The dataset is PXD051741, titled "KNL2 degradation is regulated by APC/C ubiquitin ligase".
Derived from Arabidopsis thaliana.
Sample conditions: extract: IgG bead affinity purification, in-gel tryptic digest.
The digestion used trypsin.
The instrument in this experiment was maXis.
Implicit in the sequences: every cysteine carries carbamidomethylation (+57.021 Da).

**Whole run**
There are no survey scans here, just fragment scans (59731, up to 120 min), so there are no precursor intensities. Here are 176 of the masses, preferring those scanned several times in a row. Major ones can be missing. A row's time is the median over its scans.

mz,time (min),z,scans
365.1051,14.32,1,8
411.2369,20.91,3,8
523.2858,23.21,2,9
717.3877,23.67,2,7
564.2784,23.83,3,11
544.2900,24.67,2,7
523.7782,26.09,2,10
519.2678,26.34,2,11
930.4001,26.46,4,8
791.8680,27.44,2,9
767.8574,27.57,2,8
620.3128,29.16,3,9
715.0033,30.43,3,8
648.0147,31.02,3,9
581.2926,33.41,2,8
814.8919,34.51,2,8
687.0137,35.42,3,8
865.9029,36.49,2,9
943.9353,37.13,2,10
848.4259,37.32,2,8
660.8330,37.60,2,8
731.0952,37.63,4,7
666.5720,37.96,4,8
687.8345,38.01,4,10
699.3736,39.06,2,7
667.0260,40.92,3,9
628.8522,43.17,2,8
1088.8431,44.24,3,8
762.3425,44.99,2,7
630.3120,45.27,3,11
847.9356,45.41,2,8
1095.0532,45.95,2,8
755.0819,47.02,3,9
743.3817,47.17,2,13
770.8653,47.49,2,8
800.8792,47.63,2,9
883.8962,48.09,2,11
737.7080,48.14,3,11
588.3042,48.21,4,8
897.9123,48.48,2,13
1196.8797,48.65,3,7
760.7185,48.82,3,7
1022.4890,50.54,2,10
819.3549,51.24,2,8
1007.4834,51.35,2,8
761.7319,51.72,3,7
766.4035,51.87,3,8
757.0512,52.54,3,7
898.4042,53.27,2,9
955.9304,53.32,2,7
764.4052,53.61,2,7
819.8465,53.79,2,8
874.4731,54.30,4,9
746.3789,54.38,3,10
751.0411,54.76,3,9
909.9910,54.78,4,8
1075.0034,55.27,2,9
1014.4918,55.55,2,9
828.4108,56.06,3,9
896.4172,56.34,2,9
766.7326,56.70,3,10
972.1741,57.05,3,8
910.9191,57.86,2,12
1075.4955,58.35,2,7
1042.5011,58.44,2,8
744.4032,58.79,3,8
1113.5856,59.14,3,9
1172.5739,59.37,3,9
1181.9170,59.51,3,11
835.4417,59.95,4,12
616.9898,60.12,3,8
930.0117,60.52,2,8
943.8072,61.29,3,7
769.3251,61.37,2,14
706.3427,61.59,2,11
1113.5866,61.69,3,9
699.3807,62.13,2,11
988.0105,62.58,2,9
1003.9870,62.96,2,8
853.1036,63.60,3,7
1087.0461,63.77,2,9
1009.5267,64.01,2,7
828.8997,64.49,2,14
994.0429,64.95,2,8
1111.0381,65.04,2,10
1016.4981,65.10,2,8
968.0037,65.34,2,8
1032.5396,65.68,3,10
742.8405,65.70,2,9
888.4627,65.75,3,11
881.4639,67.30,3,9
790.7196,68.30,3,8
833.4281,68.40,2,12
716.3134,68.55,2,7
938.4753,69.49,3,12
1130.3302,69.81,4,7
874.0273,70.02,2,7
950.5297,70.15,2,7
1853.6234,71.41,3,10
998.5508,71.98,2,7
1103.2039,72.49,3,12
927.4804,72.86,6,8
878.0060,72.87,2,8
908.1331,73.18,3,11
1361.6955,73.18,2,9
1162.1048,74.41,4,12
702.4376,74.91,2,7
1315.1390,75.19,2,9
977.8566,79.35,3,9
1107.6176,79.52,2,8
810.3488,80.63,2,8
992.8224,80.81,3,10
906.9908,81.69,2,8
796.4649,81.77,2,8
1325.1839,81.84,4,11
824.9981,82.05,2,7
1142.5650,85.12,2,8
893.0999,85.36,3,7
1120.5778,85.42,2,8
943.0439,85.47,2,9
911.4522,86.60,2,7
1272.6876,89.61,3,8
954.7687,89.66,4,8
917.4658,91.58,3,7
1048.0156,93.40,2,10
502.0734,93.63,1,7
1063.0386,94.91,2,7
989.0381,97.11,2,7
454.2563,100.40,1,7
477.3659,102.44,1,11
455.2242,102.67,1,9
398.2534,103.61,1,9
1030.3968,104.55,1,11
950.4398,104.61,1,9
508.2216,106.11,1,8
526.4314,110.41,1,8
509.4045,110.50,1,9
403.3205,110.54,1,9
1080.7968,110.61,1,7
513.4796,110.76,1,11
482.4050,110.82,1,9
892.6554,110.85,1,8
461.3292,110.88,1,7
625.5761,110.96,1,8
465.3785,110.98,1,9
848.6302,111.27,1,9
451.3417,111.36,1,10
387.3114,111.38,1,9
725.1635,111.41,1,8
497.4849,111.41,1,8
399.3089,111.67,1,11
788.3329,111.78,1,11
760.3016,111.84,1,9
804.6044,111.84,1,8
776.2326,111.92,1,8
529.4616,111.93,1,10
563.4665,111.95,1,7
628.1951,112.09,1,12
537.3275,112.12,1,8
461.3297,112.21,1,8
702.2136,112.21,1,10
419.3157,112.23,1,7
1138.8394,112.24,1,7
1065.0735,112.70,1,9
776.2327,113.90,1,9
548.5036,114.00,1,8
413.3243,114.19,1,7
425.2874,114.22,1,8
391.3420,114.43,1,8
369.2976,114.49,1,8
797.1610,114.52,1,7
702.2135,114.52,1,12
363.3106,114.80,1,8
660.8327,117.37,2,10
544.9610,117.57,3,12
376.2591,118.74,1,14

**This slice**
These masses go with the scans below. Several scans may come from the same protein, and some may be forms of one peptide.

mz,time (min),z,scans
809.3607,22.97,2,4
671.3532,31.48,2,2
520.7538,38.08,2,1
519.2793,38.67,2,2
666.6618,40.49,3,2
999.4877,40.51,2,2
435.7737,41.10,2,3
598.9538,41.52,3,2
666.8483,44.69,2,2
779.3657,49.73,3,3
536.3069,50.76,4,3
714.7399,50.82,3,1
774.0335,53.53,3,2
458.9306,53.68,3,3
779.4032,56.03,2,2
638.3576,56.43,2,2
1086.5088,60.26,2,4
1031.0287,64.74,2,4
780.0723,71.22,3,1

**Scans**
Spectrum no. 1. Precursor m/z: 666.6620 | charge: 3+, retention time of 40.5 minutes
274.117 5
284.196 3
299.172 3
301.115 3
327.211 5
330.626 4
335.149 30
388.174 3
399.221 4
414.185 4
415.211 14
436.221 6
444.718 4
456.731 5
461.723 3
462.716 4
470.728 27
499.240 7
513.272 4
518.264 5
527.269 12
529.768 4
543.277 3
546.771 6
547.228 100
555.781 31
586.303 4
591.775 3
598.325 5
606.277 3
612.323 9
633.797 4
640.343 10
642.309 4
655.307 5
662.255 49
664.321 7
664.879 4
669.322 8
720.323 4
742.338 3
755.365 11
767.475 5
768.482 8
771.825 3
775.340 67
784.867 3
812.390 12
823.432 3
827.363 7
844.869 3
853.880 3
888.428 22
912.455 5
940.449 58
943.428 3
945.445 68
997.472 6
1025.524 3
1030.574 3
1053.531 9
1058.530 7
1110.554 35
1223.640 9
Best hit: IGRPTDN(+0.98)GQIGIIDPDCR
Probability: 99%
Fragment ions: 274.12 [y4++], 284.20 [int IGI], 299.17 [int GQI], 301.12 [int N(+0.98)GQ], 327.21 [b3], 335.15 [y2], 388.17 [y6++], 399.22 [int GIID], 444.72 [y7++], 461.72 [b9-H2O++], 470.73 [b9++], 518.26 [b10-H2O++], 527.27 [b10++], 529.77 [y9++], 546.77 [b11-H2O++], 547.23 [y4], 555.78 [b11++], 612.32 [b12++], 640.34 [b6], 662.26 [y5], 755.37 [b7], 775.34 [y6], 812.39 [b8], 888.43 [y7], 912.46 [a9], 940.45 [b9], 945.45 [y8], 1053.53 [b10], 1058.53 [y9], 1110.55 [b11], 1223.64 [b12]

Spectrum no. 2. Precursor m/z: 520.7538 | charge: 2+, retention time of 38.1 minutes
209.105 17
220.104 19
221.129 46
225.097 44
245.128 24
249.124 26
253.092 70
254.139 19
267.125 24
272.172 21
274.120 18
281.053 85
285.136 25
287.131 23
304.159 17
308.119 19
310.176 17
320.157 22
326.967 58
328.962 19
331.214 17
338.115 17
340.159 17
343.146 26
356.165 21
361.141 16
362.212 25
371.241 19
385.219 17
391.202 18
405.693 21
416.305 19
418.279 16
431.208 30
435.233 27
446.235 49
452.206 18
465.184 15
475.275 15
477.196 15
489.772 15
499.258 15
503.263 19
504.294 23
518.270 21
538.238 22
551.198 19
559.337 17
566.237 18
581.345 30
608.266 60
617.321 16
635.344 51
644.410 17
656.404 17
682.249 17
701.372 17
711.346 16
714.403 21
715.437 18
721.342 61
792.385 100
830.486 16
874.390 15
Best hit: TFAICCLR
Probability: 85%
Fragment ions: 221.13 [a2], 249.12 [b2], 320.16 [b3], 431.21 [y3-NH3], 608.27 [y4], 721.34 [y5], 792.39 [y6]

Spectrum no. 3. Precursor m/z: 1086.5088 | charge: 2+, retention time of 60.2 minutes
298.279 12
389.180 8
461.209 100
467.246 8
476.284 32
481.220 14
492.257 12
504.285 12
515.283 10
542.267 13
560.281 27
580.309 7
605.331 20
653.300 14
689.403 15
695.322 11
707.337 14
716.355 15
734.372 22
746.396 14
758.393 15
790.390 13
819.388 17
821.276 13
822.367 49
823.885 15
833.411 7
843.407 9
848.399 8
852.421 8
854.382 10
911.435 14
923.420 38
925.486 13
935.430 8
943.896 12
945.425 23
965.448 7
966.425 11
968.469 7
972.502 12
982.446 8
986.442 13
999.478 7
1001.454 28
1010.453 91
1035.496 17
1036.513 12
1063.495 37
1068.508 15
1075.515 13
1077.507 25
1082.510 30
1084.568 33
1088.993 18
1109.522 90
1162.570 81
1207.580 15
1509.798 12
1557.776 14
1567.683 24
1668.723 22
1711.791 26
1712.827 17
Best hit: GILGYTEDDVVSTDFVGDNR
Probability: 99%
Fragment ions: 461.21 [y4], 476.28 [a5], 504.29 [b5], 542.27 [y5-H2O], 560.28 [y5], 605.33 [b6], 653.30 [y12-H2O++], 707.34 [y6], 716.36 [b7-H2O], 734.37 [b7], 822.37 [y7], 923.42 [y8], 1001.45 [y18++], 1010.45 [y9], 1035.50 [a10], 1063.50 [b10], 1077.51 [precursor-H2O++], 1109.52 [y10], 1162.57 [b11], 1567.68 [y14], 1668.72 [y15], 1711.79 [b16]

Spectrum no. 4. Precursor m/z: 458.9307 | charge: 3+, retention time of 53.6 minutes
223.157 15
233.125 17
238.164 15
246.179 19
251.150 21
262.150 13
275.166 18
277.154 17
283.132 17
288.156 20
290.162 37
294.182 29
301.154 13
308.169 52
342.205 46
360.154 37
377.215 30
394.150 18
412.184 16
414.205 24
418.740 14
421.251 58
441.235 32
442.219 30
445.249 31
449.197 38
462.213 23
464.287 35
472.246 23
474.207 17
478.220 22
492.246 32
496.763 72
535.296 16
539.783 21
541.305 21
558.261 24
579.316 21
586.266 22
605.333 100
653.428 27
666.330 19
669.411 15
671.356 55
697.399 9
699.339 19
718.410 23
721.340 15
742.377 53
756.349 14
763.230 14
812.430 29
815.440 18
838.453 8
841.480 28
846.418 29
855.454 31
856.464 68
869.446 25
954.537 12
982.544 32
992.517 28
Best hit: VIGLHLYDGLFK
Probability: 99%
Fragment ions: 277.15 [y2-NH3], 290.16 [y5++], 294.18 [y2], 464.29 [y4], 496.76 [y8++], 541.31 [b10++], 579.32 [y5], 742.38 [y6], 855.45 [y7], 992.52 [y8]

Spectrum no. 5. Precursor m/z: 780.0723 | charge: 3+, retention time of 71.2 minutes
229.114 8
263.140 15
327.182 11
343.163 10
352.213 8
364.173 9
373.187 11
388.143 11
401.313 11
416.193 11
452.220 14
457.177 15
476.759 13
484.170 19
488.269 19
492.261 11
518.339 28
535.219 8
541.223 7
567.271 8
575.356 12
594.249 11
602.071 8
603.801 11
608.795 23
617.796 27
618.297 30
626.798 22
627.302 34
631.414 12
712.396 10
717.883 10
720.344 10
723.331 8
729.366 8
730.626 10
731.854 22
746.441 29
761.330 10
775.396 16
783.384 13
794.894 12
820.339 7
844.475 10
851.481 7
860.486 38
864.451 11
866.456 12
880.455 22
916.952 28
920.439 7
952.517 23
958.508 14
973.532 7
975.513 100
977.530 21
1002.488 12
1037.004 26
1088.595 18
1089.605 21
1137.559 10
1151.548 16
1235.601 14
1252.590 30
Best hit: no confident match

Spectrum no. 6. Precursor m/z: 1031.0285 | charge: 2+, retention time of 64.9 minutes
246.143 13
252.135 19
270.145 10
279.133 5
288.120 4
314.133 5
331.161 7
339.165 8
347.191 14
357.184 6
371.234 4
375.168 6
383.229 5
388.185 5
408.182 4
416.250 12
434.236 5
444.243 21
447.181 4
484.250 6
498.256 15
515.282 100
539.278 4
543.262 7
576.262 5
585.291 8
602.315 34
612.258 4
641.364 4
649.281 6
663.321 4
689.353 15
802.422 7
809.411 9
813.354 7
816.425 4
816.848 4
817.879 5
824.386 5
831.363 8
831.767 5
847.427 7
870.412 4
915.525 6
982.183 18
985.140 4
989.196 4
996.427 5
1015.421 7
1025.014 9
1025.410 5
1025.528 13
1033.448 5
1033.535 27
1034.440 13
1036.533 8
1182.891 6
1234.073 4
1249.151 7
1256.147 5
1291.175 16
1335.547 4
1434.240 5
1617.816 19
Best hit: TTQIPQFVLDAVVADNSDK
Probability: 90%
Fragment ions: 314.13 [b3-NH3], 331.16 [b3], 416.25 [a4], 444.24 [b4], 649.28 [y6], 809.41 [y15++], 816.43 [b7], 847.43 [y8], 1617.82 [y15]

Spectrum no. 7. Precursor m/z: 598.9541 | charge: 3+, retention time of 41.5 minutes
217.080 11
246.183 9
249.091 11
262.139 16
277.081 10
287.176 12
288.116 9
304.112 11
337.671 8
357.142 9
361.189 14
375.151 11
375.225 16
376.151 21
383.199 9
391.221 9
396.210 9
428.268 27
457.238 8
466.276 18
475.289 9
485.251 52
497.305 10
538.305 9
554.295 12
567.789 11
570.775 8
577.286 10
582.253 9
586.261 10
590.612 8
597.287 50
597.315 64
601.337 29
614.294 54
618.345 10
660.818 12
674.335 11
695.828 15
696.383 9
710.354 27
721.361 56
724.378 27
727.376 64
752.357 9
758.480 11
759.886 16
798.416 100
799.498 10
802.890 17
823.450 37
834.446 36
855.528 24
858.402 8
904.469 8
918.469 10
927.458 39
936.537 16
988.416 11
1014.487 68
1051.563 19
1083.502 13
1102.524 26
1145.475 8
Best hit: M(+15.99)EVVGEYHIGEFVNR
Probability: 90%
Fragment ions: 249.09 [a2], 277.08 [b2], 361.19 [y6++], 376.15 [b3], 567.79 [y9++], 597.29 [b6-CH4SO], 660.82 [y11++], 710.35 [y12++], 721.36 [y6], 759.89 [y13++], 834.45 [y7]

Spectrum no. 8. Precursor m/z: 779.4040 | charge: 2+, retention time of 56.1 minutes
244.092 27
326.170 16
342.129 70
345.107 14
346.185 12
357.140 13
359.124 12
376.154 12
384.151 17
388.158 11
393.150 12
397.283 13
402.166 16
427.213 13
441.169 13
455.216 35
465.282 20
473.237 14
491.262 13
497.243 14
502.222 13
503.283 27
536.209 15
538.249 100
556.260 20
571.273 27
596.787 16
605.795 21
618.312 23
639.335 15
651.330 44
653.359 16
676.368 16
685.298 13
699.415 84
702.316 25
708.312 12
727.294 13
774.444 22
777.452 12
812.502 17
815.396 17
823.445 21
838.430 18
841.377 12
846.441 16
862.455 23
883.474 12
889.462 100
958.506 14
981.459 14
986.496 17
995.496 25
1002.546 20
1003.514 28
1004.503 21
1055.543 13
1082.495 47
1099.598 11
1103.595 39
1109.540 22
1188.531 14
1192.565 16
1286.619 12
Best hit: (+26.02)-EGELTIGTIDDIQK
Probability: 40%
Fragment ions: 342.13 [b3], 455.22 [b4], 503.28 [y4], 538.25 [b5-H2O], 556.26 [b5], 618.31 [y5], 651.33 [b6-H2O], 889.46 [y8], 1002.55 [y9], 1103.60 [y10]

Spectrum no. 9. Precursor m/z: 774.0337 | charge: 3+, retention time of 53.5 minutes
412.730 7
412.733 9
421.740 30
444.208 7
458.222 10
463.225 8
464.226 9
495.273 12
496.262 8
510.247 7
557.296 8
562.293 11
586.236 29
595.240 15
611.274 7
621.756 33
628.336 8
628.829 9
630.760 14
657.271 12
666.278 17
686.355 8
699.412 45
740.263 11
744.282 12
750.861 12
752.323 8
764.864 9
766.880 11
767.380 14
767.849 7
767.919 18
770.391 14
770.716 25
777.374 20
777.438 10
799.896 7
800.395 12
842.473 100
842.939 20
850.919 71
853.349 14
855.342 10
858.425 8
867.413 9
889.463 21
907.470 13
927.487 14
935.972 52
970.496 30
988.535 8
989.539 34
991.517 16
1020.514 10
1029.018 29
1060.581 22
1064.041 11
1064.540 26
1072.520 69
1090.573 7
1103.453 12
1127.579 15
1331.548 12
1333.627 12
Best hit: EVSHMCPFNSAAFPDSLAIAR
Probability: 90%
Fragment ions: 412.73 [y8-H2O++], 421.74 [y8++], 495.27 [y9++], 586.24 [b10-H2O++], 595.24 [b10++], 621.76 [b11-H2O++], 630.76 [b11++], 657.27 [b12-H2O++], 666.28 [b12++], 744.28 [b6], 842.47 [y8], 989.54 [y9], 1060.58 [y10], 1331.55 [b12]

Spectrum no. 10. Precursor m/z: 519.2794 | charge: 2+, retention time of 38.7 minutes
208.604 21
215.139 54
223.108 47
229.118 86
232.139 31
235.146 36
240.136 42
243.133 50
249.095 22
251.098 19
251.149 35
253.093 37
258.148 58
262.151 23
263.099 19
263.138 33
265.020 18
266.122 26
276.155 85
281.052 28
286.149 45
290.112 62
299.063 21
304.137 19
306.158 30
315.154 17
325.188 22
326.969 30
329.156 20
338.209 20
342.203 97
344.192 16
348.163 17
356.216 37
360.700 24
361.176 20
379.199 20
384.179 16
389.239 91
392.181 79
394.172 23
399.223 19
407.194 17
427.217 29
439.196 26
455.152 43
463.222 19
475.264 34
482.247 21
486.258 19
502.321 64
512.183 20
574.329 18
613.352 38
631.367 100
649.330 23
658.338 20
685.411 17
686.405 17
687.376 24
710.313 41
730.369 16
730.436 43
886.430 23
Best hit: GSYVEILEK
Probability: 99%
Fragment ions: 258.15 [y2-H2O], 276.16 [y2], 290.11 [b3-H2O], 338.21 [int EIL-H2O], 342.20 [int VEI], 356.22 [int EIL], 379.20 [a4], 389.24 [y3], 392.18 [int YVE], 407.19 [b4], 482.25 [y8-NH3++], 502.32 [y4], 613.35 [y5-H2O], 631.37 [y5], 649.33 [b6], 730.44 [y6]

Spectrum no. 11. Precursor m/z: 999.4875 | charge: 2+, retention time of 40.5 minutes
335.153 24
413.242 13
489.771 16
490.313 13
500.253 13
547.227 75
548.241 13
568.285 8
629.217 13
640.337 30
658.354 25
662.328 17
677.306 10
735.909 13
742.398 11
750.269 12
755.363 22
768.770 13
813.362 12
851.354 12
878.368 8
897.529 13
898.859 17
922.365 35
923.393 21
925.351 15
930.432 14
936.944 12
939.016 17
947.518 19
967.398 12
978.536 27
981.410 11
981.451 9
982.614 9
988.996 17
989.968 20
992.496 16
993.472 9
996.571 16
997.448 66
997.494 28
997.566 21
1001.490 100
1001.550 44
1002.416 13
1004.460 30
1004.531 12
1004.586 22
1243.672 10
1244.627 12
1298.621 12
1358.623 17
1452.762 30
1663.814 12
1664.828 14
Same neutral mass as scan 1, at another charge and at about the same time. The peaks in common include that scan's b6, b7 and y4.
Best hit: IGRPTDN(+0.98)GQIGIIDPDCR
Probability: 60%
Fragment ions: 547.23 [y4], 640.34 [b6], 755.36 [b7], 1358.62 [y12], 1663.81 [b16], 1664.83 [b16 isotope]

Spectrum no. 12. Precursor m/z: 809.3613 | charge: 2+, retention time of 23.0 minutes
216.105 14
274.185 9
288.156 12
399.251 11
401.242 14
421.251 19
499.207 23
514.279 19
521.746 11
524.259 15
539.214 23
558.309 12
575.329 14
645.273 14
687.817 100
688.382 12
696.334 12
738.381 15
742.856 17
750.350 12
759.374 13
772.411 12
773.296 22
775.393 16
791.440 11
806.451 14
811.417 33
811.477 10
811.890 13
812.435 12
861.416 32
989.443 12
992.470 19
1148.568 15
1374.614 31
Best hit: NEPSAEESESHFVR
Probability: 90%
Fragment ions: 274.19 [y2], 421.25 [y3], 499.21 [b5], 558.31 [y4], 687.82 [y12++], 861.42 [y7], 1374.61 [y12]

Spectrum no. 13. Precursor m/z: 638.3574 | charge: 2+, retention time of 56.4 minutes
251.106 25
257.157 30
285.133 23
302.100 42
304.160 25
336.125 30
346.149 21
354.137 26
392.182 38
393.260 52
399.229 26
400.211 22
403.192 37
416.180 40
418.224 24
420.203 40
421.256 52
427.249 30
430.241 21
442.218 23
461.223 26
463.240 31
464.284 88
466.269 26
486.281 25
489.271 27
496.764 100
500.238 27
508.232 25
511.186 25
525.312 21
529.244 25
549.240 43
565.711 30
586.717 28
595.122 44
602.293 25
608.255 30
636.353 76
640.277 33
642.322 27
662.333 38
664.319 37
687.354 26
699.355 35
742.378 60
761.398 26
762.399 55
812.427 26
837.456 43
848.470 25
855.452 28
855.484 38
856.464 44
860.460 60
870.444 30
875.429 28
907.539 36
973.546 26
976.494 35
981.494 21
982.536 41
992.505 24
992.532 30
Compared with scan 4, the neutral mass is about 99.07 Da lighter. Recurring here: that scan's y4, y6, y7, y8 and y8++.
Best hit: IGLHLYDGLFK
Probability: 98%
Fragment ions: 392.18 [int LYD], 393.26 [a4], 421.26 [b4], 464.28 [y4], 496.76 [y8++], 529.24 [int HLYD], 742.38 [y6], 812.43 [b7], 837.46 [y7-H2O], 855.45 [y7], 982.54 [b9], 992.53 [y8]

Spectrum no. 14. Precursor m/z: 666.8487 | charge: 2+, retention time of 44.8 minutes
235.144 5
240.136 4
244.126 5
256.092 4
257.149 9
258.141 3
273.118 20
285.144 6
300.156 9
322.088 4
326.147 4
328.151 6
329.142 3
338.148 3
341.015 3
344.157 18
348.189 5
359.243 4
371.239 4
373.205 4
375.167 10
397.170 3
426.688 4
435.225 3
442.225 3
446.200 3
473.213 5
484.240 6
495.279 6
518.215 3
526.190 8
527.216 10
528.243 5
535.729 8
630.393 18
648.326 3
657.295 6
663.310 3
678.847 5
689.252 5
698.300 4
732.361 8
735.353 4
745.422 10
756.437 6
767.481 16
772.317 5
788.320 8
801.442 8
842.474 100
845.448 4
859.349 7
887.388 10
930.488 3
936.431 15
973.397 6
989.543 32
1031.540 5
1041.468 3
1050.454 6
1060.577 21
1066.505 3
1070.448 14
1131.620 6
Relative to scan 9, the neutral mass is about 987.40 Da lighter. Recurring here: that scan's y8, y9, y9++ and y10. Moved by the same mass: scan 9's b12 to 344.16 (b4 here).
Best hit: NSAAFPDSLAIAR
Probability: 99%
Fragment ions: 256.09 [b3-NH3], 273.12 [b3], 326.15 [b4-H2O], 344.16 [b4], 359.24 [y3], 473.21 [b5-H2O], 484.24 [int PDSLA], 495.28 [y9++], 630.39 [y6], 745.42 [y7], 772.32 [b8-H2O], 842.47 [y8], 989.54 [y9], 1060.58 [y10], 1131.62 [y11]

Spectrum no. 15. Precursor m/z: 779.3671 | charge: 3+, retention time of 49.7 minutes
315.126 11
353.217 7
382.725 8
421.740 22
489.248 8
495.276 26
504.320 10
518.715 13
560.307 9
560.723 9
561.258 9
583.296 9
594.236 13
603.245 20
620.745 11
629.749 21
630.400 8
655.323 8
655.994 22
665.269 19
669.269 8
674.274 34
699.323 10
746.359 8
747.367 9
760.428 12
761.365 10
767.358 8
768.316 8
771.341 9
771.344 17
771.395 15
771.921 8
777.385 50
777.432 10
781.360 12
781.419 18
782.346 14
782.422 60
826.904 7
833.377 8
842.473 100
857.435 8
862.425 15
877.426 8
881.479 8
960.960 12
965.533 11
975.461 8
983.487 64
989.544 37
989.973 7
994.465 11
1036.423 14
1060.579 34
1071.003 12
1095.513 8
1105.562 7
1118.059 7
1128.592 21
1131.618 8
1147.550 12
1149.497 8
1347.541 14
Relative to scan 9, the neutral mass is about 16.00 Da heavier. The peaks in common include that scan's y8, y8++, y9, y9++ and y10. Shifted by that mass, divided by the ion's charge: that scan's b10++ to 603.25, b12 to 1347.54, b12++ to 674.27.
Best hit: EVSHM(+15.99)CPFNSAAFPDSLAIAR
Probability: 90%
Fragment ions: 421.74 [y8++], 495.28 [y9++], 594.24 [b10-H2O++], 603.25 [b10++], 629.75 [b11-H2O++], 630.40 [y6], 665.27 [b12-H2O++], 674.27 [b12++], 842.47 [y8], 989.54 [y9], 1060.58 [y10], 1095.51 [y20-NH3++], 1131.62 [y11], 1347.54 [b12]

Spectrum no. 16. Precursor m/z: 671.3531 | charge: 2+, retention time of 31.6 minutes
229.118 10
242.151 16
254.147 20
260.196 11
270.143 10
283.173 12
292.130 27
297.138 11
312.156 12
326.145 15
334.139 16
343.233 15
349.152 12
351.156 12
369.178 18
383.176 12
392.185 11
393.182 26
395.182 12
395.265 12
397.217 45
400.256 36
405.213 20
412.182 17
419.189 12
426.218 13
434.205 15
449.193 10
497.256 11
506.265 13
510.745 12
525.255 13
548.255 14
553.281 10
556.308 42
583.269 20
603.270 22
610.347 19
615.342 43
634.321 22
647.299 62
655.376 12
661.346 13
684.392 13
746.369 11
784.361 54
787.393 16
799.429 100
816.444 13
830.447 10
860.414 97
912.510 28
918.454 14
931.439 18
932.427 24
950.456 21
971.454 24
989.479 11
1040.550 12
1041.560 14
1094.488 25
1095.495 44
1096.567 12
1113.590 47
Best hit: EVSNLGDQVGPVK
Probability: 90%
Fragment ions: 229.12 [b2], 254.15 [int VGP], 343.23 [y3], 400.26 [y4], 412.18 [b4-H2O], 583.27 [b6-NH3], 799.43 [y8], 912.51 [y9], 1096.57 [y11-NH3], 1113.59 [y11]
Probable co-eluting peptide: TSYQPEGAIDMK (2+), giving 393.18 [y3], 506.27 [y4], 634.32 [y6], 860.41 [y8]

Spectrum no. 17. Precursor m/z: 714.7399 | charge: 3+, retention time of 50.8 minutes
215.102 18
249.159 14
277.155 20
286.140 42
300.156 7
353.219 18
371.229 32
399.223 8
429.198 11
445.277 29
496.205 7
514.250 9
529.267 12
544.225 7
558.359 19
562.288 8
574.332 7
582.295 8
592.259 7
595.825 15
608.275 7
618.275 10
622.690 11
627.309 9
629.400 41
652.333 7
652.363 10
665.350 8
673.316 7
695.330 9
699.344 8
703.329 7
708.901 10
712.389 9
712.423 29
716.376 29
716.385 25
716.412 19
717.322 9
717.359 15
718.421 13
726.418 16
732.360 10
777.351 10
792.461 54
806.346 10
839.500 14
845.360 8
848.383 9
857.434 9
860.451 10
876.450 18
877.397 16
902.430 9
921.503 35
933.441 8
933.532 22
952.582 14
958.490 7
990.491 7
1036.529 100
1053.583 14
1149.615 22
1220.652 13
Best hit: YLLGDHAGLIHLLVITHEK
Probability: 90%
Fragment ions: 249.16 [a2], 277.16 [b2], 562.29 [b5], 595.83 [b11++], 622.69 [y17+++], 652.36 [b12++], 699.34 [b6], 708.90 [b13++], 726.42 [y6], 839.50 [y7], 933.53 [y17++], 952.58 [y8], 1053.58 [b10]

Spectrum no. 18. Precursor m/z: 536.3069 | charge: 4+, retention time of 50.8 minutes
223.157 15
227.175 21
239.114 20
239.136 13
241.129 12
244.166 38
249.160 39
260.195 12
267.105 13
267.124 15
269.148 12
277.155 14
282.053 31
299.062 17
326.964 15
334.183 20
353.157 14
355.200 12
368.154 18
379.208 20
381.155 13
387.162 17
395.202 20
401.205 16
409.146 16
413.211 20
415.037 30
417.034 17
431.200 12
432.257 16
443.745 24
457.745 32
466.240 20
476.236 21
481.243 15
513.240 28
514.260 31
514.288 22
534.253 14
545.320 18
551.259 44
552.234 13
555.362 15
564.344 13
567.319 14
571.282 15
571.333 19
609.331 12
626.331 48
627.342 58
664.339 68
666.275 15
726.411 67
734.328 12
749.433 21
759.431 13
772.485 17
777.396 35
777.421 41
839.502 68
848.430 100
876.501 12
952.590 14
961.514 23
Same neutral mass as scan 17, in a different charge state and at about the same time. Recurring here: that scan's b2, y6, y7 and y8.
Best hit: YLLGDHAGLIHLLVITHEK
Probability: 90%
Fragment ions: 249.16 [a2], 277.16 [b2], 355.20 [y6-NH3++], 368.15 [int THE], 379.21 [int HAGL], 395.20 [y3-H2O], 413.21 [y3], 514.26 [y4], 545.32 [y9++], 609.33 [y5-H2O], 627.34 [y5], 726.41 [y6], 749.43 [b14-H2O++], 839.50 [y7], 952.59 [y8]

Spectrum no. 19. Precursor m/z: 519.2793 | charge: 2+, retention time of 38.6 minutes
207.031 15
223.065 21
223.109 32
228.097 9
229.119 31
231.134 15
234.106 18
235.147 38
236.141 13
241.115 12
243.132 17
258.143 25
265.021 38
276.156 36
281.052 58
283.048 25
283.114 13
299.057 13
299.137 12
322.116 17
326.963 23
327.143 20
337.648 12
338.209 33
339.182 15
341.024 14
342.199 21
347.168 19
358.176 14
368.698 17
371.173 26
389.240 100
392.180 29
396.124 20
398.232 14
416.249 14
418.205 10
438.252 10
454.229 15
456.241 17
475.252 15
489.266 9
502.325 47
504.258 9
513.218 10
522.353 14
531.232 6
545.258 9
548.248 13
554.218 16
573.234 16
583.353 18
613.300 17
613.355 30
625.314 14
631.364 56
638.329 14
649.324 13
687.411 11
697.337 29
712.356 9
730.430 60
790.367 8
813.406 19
The same precursor as scan 10 and at about the same time. Recurring here: scan 10's b6, y2, y3, y4, y5 and y6.
Best hit: GSYVEILEK
Probability: 99%
Fragment ions: 258.14 [y2-H2O], 276.16 [y2], 389.24 [y3], 392.18 [int YVE], 438.25 [y7-H2O++], 502.33 [y4], 613.36 [y5-H2O], 631.36 [y5], 649.32 [b6], 730.43 [y6]

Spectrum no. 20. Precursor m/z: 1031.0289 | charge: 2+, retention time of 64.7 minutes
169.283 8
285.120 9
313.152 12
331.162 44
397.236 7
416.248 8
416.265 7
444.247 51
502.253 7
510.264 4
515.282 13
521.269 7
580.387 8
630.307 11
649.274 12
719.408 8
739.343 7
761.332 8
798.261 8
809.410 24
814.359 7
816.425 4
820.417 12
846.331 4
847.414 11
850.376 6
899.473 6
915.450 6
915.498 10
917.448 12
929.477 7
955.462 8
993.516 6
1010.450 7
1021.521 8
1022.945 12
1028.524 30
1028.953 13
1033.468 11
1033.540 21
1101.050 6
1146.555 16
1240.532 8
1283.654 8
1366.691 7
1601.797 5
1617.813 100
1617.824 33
Same precursor as scan 6 and at about the same time. The peaks in common include scan 6's b3, b4, b7, y6, y8, y15 and y15++.
Best hit: TTQIPQFVLDAVVADNSDK
Probability: 90%
Fragment ions: 313.15 [b3-H2O], 331.16 [b3], 416.25 [a4], 444.25 [b4], 649.27 [y6], 809.41 [y15++], 816.43 [b7], 847.41 [y8], 915.50 [b8], 1033.47 [y10], 1146.56 [y11], 1617.81 [y15]

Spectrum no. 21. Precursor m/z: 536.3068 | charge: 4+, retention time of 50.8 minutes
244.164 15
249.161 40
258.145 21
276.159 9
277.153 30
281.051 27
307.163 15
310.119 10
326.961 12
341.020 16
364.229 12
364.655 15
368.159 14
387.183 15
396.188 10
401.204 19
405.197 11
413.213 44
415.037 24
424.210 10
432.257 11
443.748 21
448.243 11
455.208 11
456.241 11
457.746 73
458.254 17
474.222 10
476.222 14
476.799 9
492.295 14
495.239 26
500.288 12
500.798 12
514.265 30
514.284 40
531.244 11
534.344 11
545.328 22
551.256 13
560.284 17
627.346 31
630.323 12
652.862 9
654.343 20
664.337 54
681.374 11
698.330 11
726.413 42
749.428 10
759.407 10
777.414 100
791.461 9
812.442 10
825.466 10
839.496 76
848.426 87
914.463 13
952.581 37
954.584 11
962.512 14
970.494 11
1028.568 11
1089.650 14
Same neutral mass as scan 17, in a different charge state and at about the same time. The peaks in common include scan 17's b2, y6, y7 and y8.
Best hit: YLLGDHAGLIHLLVITHEK
Probability: 99%
Fragment ions: 249.16 [a2], 258.15 [y2-H2O], 276.16 [y2], 277.15 [b2], 368.16 [int THE], 396.19 [y3-NH3], 405.20 [b8-H2O++], 413.21 [y3], 476.80 [y8++], 514.27 [y4], 545.33 [y9++], 627.35 [y5], 726.41 [y6], 749.43 [b14-H2O++], 839.50 [y7], 952.58 [y8], 1089.65 [y9]

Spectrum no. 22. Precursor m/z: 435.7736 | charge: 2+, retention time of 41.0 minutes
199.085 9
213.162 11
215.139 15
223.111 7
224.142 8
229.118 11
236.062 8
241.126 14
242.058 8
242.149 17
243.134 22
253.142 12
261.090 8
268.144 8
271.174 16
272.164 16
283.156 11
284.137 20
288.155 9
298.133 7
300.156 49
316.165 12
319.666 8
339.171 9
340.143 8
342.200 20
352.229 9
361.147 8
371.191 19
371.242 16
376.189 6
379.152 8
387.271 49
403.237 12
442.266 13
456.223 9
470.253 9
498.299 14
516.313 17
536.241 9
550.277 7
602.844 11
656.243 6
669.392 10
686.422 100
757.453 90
Best hit: unassigned

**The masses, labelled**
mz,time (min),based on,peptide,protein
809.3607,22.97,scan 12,NEPSAEESESHFVR,DDB1B
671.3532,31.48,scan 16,EVSNLGDQVGPVK,At2g47250
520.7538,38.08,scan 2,TFAICCLR,a variant or close relative of DDB1B
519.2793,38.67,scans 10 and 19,GSYVEILEK,DDB1B
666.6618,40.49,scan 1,IGRPTDN(+0.98)GQIGIIDPDCR,DDB1B (or a close relative)
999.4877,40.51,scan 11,IGRPTDN(+0.98)GQIGIIDPDCR (uncertain),"DDB1B (or a close relative), if the peptide is right"
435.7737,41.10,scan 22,not assigned,-
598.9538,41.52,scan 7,M(+15.99)EVVGEYHIGEFVNR,DDB1B
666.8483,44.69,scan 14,NSAAFPDSLAIAR,DDB1B (or a close relative)
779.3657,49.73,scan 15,EVSHM(+15.99)CPFNSAAFPDSLAIAR,DDB1B (or a close relative)
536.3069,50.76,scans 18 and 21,YLLGDHAGLIHLLVITHEK,DDB1B
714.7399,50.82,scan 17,YLLGDHAGLIHLLVITHEK,DDB1B
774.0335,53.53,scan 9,EVSHMCPFNSAAFPDSLAIAR,DDB1B (or a close relative)
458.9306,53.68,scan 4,VIGLHLYDGLFK,DDB1B
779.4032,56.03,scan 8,(+26.02)-EGELTIGTIDDIQK (only a guess),"DDB1B (or a close relative), if the peptide is right"
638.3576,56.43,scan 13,IGLHLYDGLFK,DDB1B (or a close relative)
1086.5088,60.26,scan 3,GILGYTEDDVVSTDFVGDNR,GAPC2 (or a close relative)
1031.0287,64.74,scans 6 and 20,TTQIPQFVLDAVVADNSDK,At2g47250
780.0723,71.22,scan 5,not assigned,-

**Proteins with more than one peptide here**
- Scans 1, 2, 4, 7, 9, 10, 12, 13, 14, 15, 17, 18, 19 and 21: 10 peptides of DNA damage-binding protein 1b (DDB1B, O49552) or of its close relatives. Scans 8 and 11 may belong here too.
- Scans 6, 16 and 20: 2 peptides of Probable pre-mRNA-splicing factor ATP-dependent RNA helicase DEAH3 (At2g47250, O22899). These scans cover residues 95-113 and 302-314 of its 729 residues.